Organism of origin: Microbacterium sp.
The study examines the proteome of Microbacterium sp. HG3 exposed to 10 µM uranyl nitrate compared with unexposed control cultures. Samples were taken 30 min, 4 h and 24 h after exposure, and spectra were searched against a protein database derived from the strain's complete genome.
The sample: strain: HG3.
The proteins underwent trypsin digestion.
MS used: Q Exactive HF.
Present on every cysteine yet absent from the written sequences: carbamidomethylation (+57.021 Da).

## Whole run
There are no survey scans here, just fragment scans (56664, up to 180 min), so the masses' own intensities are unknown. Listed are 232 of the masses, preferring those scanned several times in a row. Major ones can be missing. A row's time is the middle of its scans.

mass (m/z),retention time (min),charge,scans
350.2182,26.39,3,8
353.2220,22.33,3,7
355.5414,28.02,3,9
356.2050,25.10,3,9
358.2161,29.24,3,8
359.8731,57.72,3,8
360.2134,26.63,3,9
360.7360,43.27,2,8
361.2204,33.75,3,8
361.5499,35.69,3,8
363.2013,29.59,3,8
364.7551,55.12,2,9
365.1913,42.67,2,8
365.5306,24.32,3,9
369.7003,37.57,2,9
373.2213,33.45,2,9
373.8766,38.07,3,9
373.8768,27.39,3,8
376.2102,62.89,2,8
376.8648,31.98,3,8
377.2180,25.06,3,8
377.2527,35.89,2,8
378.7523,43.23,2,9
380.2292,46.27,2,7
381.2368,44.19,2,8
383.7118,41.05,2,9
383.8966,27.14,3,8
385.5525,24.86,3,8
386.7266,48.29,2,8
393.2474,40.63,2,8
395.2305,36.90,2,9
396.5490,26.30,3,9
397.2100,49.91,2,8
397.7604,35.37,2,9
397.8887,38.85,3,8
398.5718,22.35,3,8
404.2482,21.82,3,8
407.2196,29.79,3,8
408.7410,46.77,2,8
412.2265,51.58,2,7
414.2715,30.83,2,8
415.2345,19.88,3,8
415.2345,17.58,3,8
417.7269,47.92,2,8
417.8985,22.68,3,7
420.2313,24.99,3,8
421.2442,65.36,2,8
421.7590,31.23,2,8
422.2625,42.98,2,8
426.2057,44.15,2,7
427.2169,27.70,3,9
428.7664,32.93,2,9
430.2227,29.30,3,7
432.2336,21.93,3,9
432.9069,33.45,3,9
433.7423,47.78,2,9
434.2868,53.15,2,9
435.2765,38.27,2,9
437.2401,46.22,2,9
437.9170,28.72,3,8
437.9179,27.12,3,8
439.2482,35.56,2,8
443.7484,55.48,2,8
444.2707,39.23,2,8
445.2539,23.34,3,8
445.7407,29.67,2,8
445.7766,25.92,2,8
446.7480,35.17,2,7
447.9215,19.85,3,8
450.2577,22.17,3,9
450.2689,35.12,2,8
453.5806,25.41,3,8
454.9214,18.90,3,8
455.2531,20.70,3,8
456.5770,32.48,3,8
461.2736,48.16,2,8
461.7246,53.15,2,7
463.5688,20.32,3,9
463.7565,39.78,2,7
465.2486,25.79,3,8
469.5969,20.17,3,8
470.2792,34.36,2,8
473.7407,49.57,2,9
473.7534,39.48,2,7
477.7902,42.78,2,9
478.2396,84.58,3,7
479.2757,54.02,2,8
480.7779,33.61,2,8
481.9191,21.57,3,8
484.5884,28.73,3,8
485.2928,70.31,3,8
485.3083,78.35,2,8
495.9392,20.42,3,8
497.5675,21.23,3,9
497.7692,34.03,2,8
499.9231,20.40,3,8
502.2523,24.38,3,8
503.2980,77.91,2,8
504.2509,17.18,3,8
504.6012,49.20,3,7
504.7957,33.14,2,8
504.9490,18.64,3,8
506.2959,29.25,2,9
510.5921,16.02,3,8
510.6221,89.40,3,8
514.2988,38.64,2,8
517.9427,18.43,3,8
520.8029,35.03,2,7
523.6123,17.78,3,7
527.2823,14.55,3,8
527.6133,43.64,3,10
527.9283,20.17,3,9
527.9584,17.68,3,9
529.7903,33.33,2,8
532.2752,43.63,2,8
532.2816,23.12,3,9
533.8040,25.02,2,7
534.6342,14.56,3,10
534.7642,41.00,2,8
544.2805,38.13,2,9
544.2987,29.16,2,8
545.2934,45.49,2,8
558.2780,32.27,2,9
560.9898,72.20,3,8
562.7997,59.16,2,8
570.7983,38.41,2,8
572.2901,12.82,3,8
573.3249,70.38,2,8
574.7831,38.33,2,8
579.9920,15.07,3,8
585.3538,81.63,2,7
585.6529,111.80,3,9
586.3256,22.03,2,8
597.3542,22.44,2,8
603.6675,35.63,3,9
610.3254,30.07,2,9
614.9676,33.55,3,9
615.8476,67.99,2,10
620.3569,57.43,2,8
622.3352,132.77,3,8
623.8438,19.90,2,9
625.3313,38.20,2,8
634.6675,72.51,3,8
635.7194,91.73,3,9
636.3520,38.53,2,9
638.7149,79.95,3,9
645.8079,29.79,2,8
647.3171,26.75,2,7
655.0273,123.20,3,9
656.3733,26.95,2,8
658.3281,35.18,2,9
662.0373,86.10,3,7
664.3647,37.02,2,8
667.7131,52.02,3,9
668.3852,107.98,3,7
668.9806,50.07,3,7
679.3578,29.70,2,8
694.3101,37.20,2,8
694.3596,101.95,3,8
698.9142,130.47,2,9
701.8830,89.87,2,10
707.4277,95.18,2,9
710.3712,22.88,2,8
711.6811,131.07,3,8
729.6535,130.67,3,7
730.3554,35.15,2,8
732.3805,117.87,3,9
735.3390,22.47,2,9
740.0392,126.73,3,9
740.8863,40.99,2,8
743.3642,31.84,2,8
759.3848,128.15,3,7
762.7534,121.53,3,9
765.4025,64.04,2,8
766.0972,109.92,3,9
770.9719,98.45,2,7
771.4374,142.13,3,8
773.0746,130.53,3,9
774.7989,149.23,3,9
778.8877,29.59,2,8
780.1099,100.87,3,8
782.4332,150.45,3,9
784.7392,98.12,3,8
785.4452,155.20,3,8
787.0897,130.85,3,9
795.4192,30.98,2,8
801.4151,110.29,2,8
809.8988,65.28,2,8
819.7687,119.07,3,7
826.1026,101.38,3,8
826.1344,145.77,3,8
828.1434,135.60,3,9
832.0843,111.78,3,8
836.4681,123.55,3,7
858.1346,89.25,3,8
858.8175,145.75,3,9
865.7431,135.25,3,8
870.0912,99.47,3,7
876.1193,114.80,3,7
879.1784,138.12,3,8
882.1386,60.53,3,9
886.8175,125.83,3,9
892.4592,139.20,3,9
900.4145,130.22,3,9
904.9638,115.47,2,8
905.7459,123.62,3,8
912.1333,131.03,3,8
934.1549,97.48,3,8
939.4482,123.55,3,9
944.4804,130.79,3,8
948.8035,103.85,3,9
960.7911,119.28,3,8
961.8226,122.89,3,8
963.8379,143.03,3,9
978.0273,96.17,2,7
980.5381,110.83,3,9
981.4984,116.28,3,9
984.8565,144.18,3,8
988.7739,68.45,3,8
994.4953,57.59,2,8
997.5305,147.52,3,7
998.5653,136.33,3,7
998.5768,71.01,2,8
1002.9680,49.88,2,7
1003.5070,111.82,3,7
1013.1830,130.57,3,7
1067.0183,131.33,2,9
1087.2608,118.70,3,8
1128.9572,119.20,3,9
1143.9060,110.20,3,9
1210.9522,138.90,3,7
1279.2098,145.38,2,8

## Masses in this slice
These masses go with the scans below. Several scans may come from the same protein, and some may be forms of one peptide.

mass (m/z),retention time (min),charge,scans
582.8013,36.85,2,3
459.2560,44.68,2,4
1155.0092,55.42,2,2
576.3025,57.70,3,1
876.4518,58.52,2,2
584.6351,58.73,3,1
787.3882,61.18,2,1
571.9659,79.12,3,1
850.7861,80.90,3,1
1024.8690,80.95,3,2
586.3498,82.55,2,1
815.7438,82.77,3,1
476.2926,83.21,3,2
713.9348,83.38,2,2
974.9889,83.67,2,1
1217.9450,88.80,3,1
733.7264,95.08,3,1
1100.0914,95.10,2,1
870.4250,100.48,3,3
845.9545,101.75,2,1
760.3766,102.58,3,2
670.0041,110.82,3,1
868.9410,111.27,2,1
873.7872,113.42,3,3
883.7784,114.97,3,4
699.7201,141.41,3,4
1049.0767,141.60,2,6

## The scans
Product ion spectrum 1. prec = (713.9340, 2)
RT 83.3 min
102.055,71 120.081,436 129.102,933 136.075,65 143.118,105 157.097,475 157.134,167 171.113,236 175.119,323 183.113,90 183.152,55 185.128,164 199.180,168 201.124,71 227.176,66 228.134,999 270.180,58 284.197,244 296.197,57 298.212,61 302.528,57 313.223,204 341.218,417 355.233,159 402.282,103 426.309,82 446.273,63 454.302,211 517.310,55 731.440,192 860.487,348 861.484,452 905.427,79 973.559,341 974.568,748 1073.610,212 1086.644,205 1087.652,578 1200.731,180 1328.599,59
What each peak is: 102.055 E immonium; 129.102 a2; 143.118 internal-VA-CO; 157.097 b2; 157.134 internal-AL-CO; 171.113 internal-VA; 175.119 y1; 185.128 internal-AL; 199.180 internal-LL-CO; 227.176 internal-LL; 228.134 b3; 284.197 internal-VAL; 298.212 internal-ALL; 313.223 a4; 341.218 b4; 402.282 y3; 426.309 a5; 454.302 b5; 517.310 y4; 731.440 y6; 860.487 y7; 973.559 y8; 1086.644 y9
Likeliest peptide: GVALLIETIDKVR
Certainty: secure
Could also be: none in contention

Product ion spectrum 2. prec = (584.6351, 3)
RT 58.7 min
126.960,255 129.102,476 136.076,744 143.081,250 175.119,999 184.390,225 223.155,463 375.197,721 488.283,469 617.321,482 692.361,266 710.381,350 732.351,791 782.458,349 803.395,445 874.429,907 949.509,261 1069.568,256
What each peak is: 143.081 internal-AA; 175.119 y1; 375.197 y3; 488.283 y4; 617.321 y5; 710.381 b9; 732.351 y6; 803.395 y7; 874.429 y8; 949.509 b12
Likeliest peptide: LGIGGPSGAPAAADELAER
Certainty: probable
Could also be: none in contention

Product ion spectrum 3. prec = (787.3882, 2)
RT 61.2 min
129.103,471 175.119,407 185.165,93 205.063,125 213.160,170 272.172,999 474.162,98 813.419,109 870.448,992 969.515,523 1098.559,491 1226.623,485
What each peak is: 175.119 y1; 205.063 internal-M(ox)G; 813.419 y6; 870.448 y7; 969.515 y8; 1098.559 y9; 1226.623 y11
Likeliest peptide: LSM(ox)GAEVGTYFQVR
Certainty: probable
Could also be: none in contention

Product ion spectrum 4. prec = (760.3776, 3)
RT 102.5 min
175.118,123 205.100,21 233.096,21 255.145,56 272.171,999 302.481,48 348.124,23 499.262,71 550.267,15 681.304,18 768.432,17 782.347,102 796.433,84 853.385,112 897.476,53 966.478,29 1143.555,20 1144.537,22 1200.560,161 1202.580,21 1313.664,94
What each peak is: 175.118 y1; 205.100 internal-TM-CO; 233.096 internal-TM; 255.145 y2-NH3; 272.171 y2; 348.124 internal-TMD; 499.262 b4; 550.267 y4; 681.304 y5; 768.432 a7; 782.347 y6; 796.433 b7; 853.385 y7; 897.476 b8; 966.478 y8; 1143.555 b10; 1200.560 b11; 1313.664 b12
Likeliest peptide: DRLNPSITMDGLLATMYDPR
Certainty: secure
Could also be: none in contention

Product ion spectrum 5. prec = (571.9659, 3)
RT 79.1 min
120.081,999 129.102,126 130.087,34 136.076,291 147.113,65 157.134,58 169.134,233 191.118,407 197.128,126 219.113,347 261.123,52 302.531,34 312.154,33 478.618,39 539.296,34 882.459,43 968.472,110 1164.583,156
What each peak is: 120.081 F immonium; 129.102 y1-H2O; 130.087 y1-NH3; 147.113 y1; 169.134 internal-PV-CO; 191.118 a2; 197.128 internal-PV; 219.113 b2; 312.154 internal-PVD; 968.472 y8; 1164.583 y10
Likeliest peptide: AFFALPVDNFTTKDK
Certainty: probable
Could also be: none in contention

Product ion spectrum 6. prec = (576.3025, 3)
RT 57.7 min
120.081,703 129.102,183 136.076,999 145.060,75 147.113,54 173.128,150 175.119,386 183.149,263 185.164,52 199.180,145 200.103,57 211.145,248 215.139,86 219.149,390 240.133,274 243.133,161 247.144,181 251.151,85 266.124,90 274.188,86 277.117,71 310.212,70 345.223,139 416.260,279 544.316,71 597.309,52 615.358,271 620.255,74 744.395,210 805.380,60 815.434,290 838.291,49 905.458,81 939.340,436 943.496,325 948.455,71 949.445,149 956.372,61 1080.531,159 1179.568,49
What each peak is: 120.081 F immonium; 145.060 b2; 175.119 y1; 200.103 internal-QA; 215.139 internal-LE-CO; 240.133 b3-H2O; 243.133 internal-LE; 251.151 internal-LH; 266.124 internal-HQ; 274.188 y2; 277.117 internal-EF; 345.223 y3; 416.260 y4; 544.316 y5; 615.358 y6; 744.395 y7; 815.434 y8; 943.496 y9
Likeliest peptide: GSLEFLHQAEAQAAVR
Certainty: secure
Could also be: none in contention

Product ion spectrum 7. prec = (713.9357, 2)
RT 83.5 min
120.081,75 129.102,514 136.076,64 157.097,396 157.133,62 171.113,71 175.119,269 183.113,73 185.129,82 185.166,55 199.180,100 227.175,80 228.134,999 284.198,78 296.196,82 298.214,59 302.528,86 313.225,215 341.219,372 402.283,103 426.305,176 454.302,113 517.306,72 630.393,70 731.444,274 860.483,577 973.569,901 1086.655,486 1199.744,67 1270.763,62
The same precursor as scan 1 and at about the same time. Recurring here: that scan's b5, y1, y3, y4, y6, y7, y8 and y9.
What each peak is: 129.102 a2; 157.097 b2; 157.133 internal-AL-CO; 171.113 internal-VA; 175.119 y1; 185.129 internal-AL; 199.180 internal-LL-CO; 227.175 internal-LL; 228.134 b3; 284.198 internal-VAL; 298.214 internal-ALL; 313.225 a4; 341.219 b4; 402.283 y3; 426.305 a5; 454.302 b5; 517.306 y4; 630.393 y5; 731.444 y6; 860.483 y7; 973.569 y8; 1086.655 y9; 1199.744 y10; 1270.763 y11
Likeliest peptide: GVALLIETIDKVR
Certainty: secure
Could also be: none in contention

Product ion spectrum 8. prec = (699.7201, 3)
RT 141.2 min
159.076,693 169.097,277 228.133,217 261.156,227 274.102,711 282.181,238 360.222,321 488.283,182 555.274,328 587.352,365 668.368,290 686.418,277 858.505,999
What each peak is: 159.076 b2; 169.097 internal-PA; 228.133 internal-VQ; 261.156 y3; 274.102 b3; 282.181 internal-PAL; 360.222 y4; 488.283 y5; 555.274 b6; 587.352 y6; 686.418 y7; 858.505 y9
Likeliest peptide: SADPALLIEDTITAVVQVGGK
Certainty: secure
Could also be: none in contention

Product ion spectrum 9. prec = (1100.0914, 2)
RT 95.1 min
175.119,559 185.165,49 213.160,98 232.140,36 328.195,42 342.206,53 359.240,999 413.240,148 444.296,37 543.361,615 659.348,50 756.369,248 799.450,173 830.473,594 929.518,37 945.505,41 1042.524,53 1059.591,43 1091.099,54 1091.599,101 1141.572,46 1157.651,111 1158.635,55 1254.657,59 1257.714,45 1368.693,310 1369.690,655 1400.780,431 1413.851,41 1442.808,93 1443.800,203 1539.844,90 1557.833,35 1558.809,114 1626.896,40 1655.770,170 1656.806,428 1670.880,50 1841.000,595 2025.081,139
What each peak is: 175.119 y1; 232.140 y2; 328.195 y3-NH3; 444.296 y4; 543.361 y5; 830.473 y8; 945.505 y9; 1042.524 b9; 1091.099 p-H2O^2+; 1091.599 p-NH3^2+; 1157.651 y11; 1369.690 b12; 1442.808 y13; 1656.806 b15; 2025.081 b19
Likeliest peptide: AAEVTREWVVIDATDVVLGR
Certainty: probable
Could also be: none in contention
Probably mixed in: LVEAVMRPSTTLNTIVDALR (2+, m/z 1100.12): 213.160 b2; 359.240 y3; 413.240 b4; 799.450 b7; 1400.780 y13; 1626.896 b15

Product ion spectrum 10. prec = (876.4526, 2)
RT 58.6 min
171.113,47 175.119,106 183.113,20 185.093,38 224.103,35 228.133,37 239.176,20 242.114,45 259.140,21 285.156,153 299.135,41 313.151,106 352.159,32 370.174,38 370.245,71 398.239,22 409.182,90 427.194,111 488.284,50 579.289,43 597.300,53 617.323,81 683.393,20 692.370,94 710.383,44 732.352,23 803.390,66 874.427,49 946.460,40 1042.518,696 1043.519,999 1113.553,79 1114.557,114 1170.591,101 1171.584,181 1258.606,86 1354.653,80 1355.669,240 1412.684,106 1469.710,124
Same neutral mass as scan 2, at another charge and at about the same time. Recurring here: scan 2's b9, y1, y4, y5, y6, y7 and y8.
What each peak is: 171.113 b2; 175.119 y1; 224.103 internal-GPS-H2O; 228.133 internal-GIG; 242.114 internal-GPS; 285.156 internal-GIGG; 299.135 internal-GGPS; 313.151 internal-PSGA; 370.245 a5; 398.239 b5; 488.284 y4; 617.323 y5; 692.370 b9-H2O; 710.383 b9; 732.352 y6; 803.390 y7; 874.427 y8; 1042.518 y10; 1113.553 y11; 1354.653 y14
Likeliest peptide: LGIGGPSGAPAAADELAER
Certainty: secure
Could also be: none in contention

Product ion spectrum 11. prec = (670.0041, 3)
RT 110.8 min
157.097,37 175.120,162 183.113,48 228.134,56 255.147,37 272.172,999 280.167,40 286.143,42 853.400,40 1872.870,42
Relative to scan 4, the neutral mass is about 271.12 Da lighter. Shared peaks include scan 4's y1, y2 and y7. Shifted by that mass: that scan's b4 to 228.134 (b2 here).
What each peak is: 175.120 y1; 228.134 b2; 255.147 y2-NH3; 272.172 y2; 853.400 y7
Likeliest peptide: LNPSITMDGLLATMYDPR
Certainty: uncertain
Could also be: none in contention

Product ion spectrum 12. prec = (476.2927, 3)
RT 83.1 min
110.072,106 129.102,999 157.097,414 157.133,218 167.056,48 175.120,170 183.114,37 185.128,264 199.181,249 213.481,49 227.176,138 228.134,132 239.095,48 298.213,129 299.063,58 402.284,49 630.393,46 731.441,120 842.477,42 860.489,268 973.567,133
The same neutral mass as scan 7, at another charge and at about the same time. Shared peaks include scan 7's b2, b3, y1, y3, y5, y6, y7 and y8.
What each peak is: 129.102 a2; 157.097 b2; 157.133 internal-AL-CO; 175.120 y1; 185.128 internal-AL; 199.181 internal-LL-CO; 227.176 internal-LL; 228.134 b3; 298.213 internal-ALL; 402.284 y3; 630.393 y5; 731.441 y6; 842.477 y7-H2O; 860.489 y7; 973.567 y8
Likeliest peptide: GVALLIETIDKVR
Certainty: secure
Could also be: none in contention

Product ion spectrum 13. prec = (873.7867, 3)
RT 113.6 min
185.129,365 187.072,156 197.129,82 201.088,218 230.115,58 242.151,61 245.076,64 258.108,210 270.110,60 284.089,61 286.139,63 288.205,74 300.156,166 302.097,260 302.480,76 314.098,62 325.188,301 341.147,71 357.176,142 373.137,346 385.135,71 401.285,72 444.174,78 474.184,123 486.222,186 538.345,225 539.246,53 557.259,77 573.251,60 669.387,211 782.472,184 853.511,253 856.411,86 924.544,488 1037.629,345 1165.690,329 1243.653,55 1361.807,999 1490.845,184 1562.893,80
What each peak is: 185.129 b2; 187.072 internal-GE; 197.129 internal-PV; 201.088 internal-EA; 230.115 internal-SAA; 242.151 internal-QL; 245.076 internal-DE; 258.108 internal-GEA; 284.089 internal-DGE-H2O; 286.139 internal-LDG; 288.205 y2; 300.156 b3; 302.097 internal-DGE; 325.188 internal-PVQ; 357.176 b4; 373.137 internal-DGEA; 401.285 y3; 486.222 b5; 538.345 y4; 539.246 b6-H2O; 557.259 b6; 669.387 y5; 782.472 y6; 853.511 y7; 924.544 y8; 1037.629 y9; 1165.690 y10; 1361.807 y12; 1490.845 y13
Likeliest peptide: ALDGEAVDESAAEPVQLAALMHLLR
Certainty: favoured
Could also be: ALDGEAVEESAGEPVQLAALMHLLR (outside chance)
Another sequence also explains some of the peaks.

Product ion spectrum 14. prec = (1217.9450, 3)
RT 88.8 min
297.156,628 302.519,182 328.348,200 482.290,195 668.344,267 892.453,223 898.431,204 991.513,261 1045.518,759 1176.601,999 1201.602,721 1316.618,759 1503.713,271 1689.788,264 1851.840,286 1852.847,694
What each peak is: 297.156 internal-QPA; 482.290 y4; 668.344 y6; 892.453 b9; 898.431 y8; 991.513 b10; 1045.518 y9; 1176.601 b12; 1201.602 y11; 1316.618 y12; 1851.840 y17; 1852.847 y17 13C
Likeliest peptide: LSGHGTPLEVGQPAQLTLYDASVDGVFTEADLHGR isolated at M+1
Certainty: uncertain
Could also be: LSGHGTPLEVGQPAQITLYDASVDGVFTEADLHGR isolated at M+1 (outside chance)
These differ only by I and L, which have the same mass.

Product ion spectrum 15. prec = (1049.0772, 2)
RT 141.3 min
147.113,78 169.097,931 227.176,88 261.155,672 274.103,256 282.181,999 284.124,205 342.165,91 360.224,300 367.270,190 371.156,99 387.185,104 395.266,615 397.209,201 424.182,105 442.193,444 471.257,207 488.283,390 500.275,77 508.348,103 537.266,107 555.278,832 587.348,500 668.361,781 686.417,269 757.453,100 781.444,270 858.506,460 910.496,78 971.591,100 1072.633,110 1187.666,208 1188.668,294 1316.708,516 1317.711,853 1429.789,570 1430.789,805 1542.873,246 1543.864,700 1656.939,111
The same neutral mass as scan 8, at another charge and at about the same time. The peaks in common include that scan's b3, b6, y3, y4, y5, y6, y7 and y9.
What each peak is: 147.113 y1; 169.097 internal-PA; 227.176 internal-LL; 261.155 y3; 274.103 b3; 282.181 internal-PAL; 284.124 internal-ADP; 360.224 y4; 371.156 b4; 395.266 internal-PALL; 397.209 internal-DPAL; 424.182 b5-H2O; 442.193 b5; 471.257 y5-NH3; 488.283 y5; 508.348 internal-PALLI; 537.266 b6-H2O; 555.278 b6; 587.348 y6; 668.361 b7; 686.417 y7; 757.453 y8; 781.444 b8; 858.506 y9; 910.496 b9; 971.591 y10; 1072.633 y11; 1187.666 y12; 1188.668 y12 13C; 1316.708 y13; 1429.789 y14; 1430.789 y14 13C; 1542.873 y15
Likeliest peptide: SADPALLIEDTITAVVQVGGK
Certainty: secure
Could also be: none in contention

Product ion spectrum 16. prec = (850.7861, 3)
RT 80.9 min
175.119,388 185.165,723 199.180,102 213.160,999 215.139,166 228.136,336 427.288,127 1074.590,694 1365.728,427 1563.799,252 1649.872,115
What each peak is: 175.119 y1; 185.165 a2; 213.160 b2; 215.139 internal-IT; 427.288 b4; 1074.590 y10; 1365.728 y13; 1563.799 y15
Likeliest peptide: VLITGQDPYPTPGHPIGLSFAVDR
Certainty: probable
Could also be: none in contention

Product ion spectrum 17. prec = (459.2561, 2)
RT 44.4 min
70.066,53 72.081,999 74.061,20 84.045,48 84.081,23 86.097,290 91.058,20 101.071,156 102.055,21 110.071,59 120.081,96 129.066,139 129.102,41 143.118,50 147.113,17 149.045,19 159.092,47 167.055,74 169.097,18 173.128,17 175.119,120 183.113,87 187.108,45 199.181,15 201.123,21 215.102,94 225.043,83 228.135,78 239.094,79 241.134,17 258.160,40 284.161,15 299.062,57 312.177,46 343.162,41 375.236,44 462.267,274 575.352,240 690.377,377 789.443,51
What each peak is: 72.081 V immonium; 86.097 L/I immonium; 101.071 a2; 129.066 b2; 173.128 internal-LS-CO; 175.119 y1; 183.113 internal-LS-H2O; 187.108 internal-VD-CO; 201.123 internal-LS; 215.102 internal-VD; 228.135 b3; 343.162 b4; 375.236 y3; 462.267 y4; 575.352 y5; 690.377 y6; 789.443 y7
Likeliest peptide: GAVDLSSLR
Certainty: secure
Could also be: none in contention

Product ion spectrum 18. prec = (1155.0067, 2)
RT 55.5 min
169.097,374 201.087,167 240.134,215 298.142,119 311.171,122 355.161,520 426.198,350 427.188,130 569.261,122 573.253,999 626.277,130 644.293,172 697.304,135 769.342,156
What each peak is: 169.097 internal-AP; 201.087 b2; 240.134 internal-APA; 298.142 internal-EAP; 311.171 internal-APAA; 355.161 internal-PAAD; 427.188 internal-PAEE; 569.261 b6; 573.253 y6; 626.277 y7-H2O; 644.293 y7; 769.342 b8
Likeliest peptide: AEAPAEEAPAAADAEAAEAPAADAE
Certainty: uncertain
Could also be: none in contention

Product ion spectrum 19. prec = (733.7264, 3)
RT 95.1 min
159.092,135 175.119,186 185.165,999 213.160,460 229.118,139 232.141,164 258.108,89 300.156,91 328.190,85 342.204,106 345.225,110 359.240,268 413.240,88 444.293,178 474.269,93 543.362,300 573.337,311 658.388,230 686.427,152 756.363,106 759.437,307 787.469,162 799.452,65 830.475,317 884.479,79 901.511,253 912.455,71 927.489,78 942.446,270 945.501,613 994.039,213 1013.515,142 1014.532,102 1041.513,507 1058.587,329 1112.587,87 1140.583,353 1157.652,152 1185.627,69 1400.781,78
What each peak is: 159.092 W immonium; 175.119 y1; 229.118 internal-EV; 232.141 y2; 258.108 b3; 300.156 internal-IDA; 328.190 internal-VID; 345.225 y3; 444.293 y4; 543.362 y5; 658.388 y6; 756.363 b7; 759.437 y7; 830.475 y8; 942.446 b8; 945.501 y9; 1013.515 a9; 1041.513 b9; 1058.587 y10; 1112.587 a10; 1140.583 b10; 1157.652 y11
Likeliest peptide: AGEVQRDWVVIDATDVVLGR isolated at M+1
Certainty: probable
Could also be: none in contention
Probably mixed in: LVEAVMRPSTTLNTIVDALR (3+, m/z 733.75): 213.160 b2; 342.204 b3; 359.240 y3; 413.240 b4; 474.269 y4; 573.337 y5; 787.469 y7; 799.452 b7; 901.511 y8; 1185.627 b11; 1400.781 y13

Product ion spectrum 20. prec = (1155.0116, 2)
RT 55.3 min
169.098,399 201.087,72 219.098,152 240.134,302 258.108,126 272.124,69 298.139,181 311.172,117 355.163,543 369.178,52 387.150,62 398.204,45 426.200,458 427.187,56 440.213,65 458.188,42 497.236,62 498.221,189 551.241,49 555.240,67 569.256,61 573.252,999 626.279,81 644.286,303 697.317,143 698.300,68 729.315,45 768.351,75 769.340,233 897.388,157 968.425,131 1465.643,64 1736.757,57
What each peak is: 169.098 internal-AP; 201.087 b2; 219.098 y2; 240.134 internal-APA; 258.108 internal-AAD; 272.124 b3; 298.139 internal-EAP; 311.172 internal-APAA; 355.163 internal-PAAD; 369.178 b4; 387.150 y4-H2O; 426.200 internal-PAAAD; 440.213 b5; 458.188 y5-H2O; 497.236 internal-PAAADA; 498.221 internal-PAEEA; 551.241 b6-H2O; 555.240 y6-H2O; 569.256 b6; 573.252 y6; 626.279 y7-H2O; 644.286 y7; 698.300 b7; 769.340 b8; 897.388 y10-H2O; 1465.643 b16; 1736.757 b19
Likeliest peptide: AEAPAEEAPAAADAEAAEAPAADAE
Certainty: probable
Could also be: none in contention

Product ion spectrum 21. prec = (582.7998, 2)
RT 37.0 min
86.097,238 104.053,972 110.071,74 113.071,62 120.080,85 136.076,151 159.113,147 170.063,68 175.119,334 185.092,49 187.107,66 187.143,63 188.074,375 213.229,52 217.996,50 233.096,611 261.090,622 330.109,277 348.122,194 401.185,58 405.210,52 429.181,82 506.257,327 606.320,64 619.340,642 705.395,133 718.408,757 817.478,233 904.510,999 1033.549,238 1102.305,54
What each peak is: 86.097 L/I immonium; 104.053 M immonium; 159.113 internal-SV-CO; 175.119 y1; 187.107 internal-SV; 233.096 a2; 261.090 b2; 330.109 b3-H2O; 348.122 b3; 405.210 y3; 429.181 b4-H2O; 506.257 y4; 619.340 y5; 718.408 y6; 817.478 y7; 904.510 y8; 1033.549 y9
Likeliest peptide: MESVVLTTER
Certainty: secure
Could also be: none in contention

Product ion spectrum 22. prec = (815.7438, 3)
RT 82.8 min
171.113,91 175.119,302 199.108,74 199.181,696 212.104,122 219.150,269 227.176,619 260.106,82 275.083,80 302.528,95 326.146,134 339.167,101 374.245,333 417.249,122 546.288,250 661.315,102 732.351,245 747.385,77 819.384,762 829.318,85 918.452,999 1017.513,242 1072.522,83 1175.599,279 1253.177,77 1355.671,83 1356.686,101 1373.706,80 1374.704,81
What each peak is: 171.113 internal-PT-CO; 175.119 y1; 199.108 internal-PT; 199.181 a2; 212.104 internal-NP; 227.176 b2; 260.106 internal-VC; 275.083 internal-CN; 326.146 internal-NPN; 374.245 b3; 417.249 y3; 546.288 y4; 661.315 y5; 732.351 y6; 747.385 b6; 819.384 y7; 918.452 y8; 1017.513 y9; 1072.522 b9; 1175.599 y11; 1355.671 y13-H2O; 1373.706 y13; 1374.704 y13 13C
Likeliest peptide: LIFVCNPNNPTGTVVSADELER
Certainty: secure
Could also be: none in contention

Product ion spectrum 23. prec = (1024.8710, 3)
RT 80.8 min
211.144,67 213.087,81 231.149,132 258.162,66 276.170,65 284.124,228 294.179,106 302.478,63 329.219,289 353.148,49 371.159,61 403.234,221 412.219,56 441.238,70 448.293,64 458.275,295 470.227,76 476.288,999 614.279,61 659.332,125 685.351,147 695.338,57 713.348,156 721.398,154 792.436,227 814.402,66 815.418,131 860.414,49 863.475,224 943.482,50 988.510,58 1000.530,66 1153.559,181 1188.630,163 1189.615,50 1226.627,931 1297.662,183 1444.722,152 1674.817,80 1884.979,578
What each peak is: 211.144 internal-PI; 213.087 internal-PD; 276.170 internal-KF; 284.124 internal-PDA; 329.219 b3; 371.159 internal-PDAS; 448.293 a4; 458.275 b4-H2O; 470.227 internal-PDASV; 476.288 b4; 721.398 y6; 792.436 y7; 863.475 y8; 1000.530 y9; 1188.630 b12; 1226.627 y11; 1297.662 y12; 1444.722 y13; 1674.817 y15; 1884.979 y17
Likeliest peptide: TVKFPDASVSGVPITEFAPEHAAAQAYLR
Certainty: probable
Could also be: none in contention

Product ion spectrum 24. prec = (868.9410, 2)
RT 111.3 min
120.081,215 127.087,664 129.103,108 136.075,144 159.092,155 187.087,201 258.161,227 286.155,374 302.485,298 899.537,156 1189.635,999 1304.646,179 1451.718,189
What each peak is: 120.081 F immonium; 136.075 Y immonium; 159.092 W immonium; 258.161 a2; 286.155 b2; 1189.635 y10; 1304.646 y11; 1451.718 y12
Likeliest peptide: VWFDPALSVTYWPR
Certainty: uncertain
Could also be: none in contention

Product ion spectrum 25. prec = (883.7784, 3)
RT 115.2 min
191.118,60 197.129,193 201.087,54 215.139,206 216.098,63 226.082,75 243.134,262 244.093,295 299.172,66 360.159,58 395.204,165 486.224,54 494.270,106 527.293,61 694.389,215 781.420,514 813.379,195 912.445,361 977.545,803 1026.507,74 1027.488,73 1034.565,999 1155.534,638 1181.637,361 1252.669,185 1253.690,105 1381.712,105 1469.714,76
What each peak is: 197.129 internal-PV; 201.087 internal-EA; 215.139 internal-EI-CO; 216.098 internal-NE-CO; 226.082 internal-NE-H2O; 243.134 internal-EI; 244.093 internal-NE; 360.159 b3; 395.204 y3; 486.224 internal-NEIE; 494.270 y4; 694.389 y6; 781.420 y7; 813.379 b8; 912.445 b9; 977.545 y9; 1034.565 y10; 1155.534 b11; 1181.637 y11; 1252.669 y12; 1381.712 y13
Likeliest peptide: FPDPTSPAVNEIEAFGPVSSIVGYR
Certainty: secure
Could also be: none in contention

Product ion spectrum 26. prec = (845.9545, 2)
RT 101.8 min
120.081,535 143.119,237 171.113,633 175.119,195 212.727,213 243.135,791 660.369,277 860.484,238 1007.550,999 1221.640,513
What each peak is: 120.081 F immonium; 175.119 y1; 243.135 b2; 660.369 y6; 860.484 y8; 1007.550 y9; 1221.640 y11
Likeliest peptide: LEVQDVFTVTAAELR
Certainty: probable
Could also be: none in contention

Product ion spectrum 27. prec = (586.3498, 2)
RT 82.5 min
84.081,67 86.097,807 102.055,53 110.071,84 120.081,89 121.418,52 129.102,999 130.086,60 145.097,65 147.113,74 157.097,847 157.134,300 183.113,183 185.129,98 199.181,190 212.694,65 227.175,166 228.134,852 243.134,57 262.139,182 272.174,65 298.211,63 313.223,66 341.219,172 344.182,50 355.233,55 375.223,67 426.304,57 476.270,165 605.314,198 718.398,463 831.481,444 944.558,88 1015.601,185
Compared with scan 1, the neutral mass is about 255.17 Da lighter. Recurring here: scan 1's b2, b3 and b4. Shifted by that mass: scan 1's y3 to 147.113 (y1 here), y4 to 262.139 (y2 here), y6 to 476.270 (y4 here), y7 to 605.314 (y5 here), y8 to 718.398 (y6 here).
What each peak is: 84.081 K-NH3 immonium; 86.097 L/I immonium; 102.055 E immonium; 129.102 a2; 130.086 y1-NH3; 147.113 y1; 157.097 b2; 157.134 internal-AL-CO; 185.129 internal-AL; 199.181 internal-LL-CO; 227.175 internal-LL; 228.134 b3; 243.134 internal-IE; 262.139 y2; 298.211 internal-ALL; 313.223 a4; 341.219 b4; 344.182 internal-IET; 375.223 y3; 476.270 y4; 605.314 y5; 718.398 y6; 831.481 y7; 944.558 y8; 1015.601 y9
Likeliest peptide: GVALLIETIDK
Certainty: secure
Could also be: none in contention

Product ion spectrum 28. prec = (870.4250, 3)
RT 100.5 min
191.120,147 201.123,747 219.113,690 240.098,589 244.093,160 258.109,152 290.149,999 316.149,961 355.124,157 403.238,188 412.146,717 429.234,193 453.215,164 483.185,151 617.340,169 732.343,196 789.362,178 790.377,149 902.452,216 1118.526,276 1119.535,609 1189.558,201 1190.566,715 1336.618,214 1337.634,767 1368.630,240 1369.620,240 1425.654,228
What each peak is: 201.123 b2; 290.149 y2; 316.149 b3; 429.234 b4; 453.215 y3; 732.343 y6; 1118.526 y10; 1368.630 y12; 1425.654 y13
Likeliest peptide: SLDIVQQAESLGSYGTDIAAHYDR
Certainty: probable
Could also be: none in contention

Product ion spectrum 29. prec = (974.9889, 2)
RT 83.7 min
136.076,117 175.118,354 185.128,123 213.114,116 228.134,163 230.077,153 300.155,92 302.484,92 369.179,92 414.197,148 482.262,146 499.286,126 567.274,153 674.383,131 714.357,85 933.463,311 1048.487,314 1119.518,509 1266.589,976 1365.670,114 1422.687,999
What each peak is: 175.118 y1; 185.128 b2; 228.134 internal-NI; 230.077 internal-DN; 300.155 b3; 414.197 b4; 499.286 y4-NH3; 567.274 b6-NH3; 674.383 y6; 933.463 y9; 1048.487 y10; 1119.518 y11; 1266.589 y12; 1365.670 y13; 1422.687 y14
Likeliest peptide: ALDNIGVFADGSDSAVLER
Certainty: secure
Could also be: none in contention

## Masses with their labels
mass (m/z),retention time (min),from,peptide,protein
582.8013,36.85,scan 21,MESVVLTTER,-
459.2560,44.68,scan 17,GAVDLSSLR,Tetratricopeptide repeat protein (A0ACD4B1L1)
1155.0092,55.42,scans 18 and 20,AEAPAEEAPAAADAEAAEAPAADAE,-
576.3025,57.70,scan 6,GSLEFLHQAEAQAAVR,-
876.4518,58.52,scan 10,LGIGGPSGAPAAADELAER,-
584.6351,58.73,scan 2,LGIGGPSGAPAAADELAER,-
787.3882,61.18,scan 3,LSM(ox)GAEVGTYFQVR,-
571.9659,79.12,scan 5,AFFALPVDNFTTKDK,-
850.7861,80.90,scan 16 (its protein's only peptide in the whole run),VLITGQDPYPTPGHPIGLSFAVDR,ung (rests on one peptide)
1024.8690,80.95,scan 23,TVKFPDASVSGVPITEFAPEHAAAQAYLR,Chromosome partitioning ATPase (A0A4Y4B9E9)
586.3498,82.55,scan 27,GVALLIETIDK,Chromosome partitioning ATPase (A0A4Y4B9E9)
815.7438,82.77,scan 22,LIFVCNPNNPTGTVVSADELER,-
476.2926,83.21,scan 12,GVALLIETIDKVR,Chromosome partitioning ATPase (A0A4Y4B9E9)
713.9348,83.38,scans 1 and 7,GVALLIETIDKVR,Chromosome partitioning ATPase (A0A4Y4B9E9)
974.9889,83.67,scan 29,ALDNIGVFADGSDSAVLER,-
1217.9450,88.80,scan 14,LSGHGTPLEVGQPAQLTLYDASVDGVFTEADLHGR isolated at M+1 (I or L uncertain),-
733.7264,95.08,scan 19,AGEVQRDWVVIDATDVVLGR isolated at M+1,rplM
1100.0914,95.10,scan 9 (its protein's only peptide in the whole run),AAEVTREWVVIDATDVVLGR,rplM (rests on one peptide)
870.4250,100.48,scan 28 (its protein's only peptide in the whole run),SLDIVQQAESLGSYGTDIAAHYDR,recO (rests on one peptide)
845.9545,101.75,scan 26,LEVQDVFTVTAAELR,-
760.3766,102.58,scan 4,DRLNPSITMDGLLATMYDPR,Chromosome partitioning ATPase (A0A4Y4B9E9)
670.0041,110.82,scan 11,LNPSITMDGLLATMYDPR (uncertain),"Chromosome partitioning ATPase (A0A4Y4B9E9), if the peptide is right"
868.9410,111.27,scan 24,VWFDPALSVTYWPR (uncertain),-
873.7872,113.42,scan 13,ALDGEAVDESAAEPVQLAALMHLLR (uncertain),-
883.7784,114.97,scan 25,FPDPTSPAVNEIEAFGPVSSIVGYR,-
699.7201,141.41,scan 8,SADPALLIEDTITAVVQVGGK,-
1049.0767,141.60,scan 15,SADPALLIEDTITAVVQVGGK,-

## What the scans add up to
- Scans 1, 4, 7, 12, 23 and 27: 4 peptides of Chromosome partitioning ATPase (MLI01_30810, A0A4Y4B9E9, Microbacterium maritypicum). These scans cover residues 197-229 and 256-284 of its 296 residues. Scan 11 may belong here too.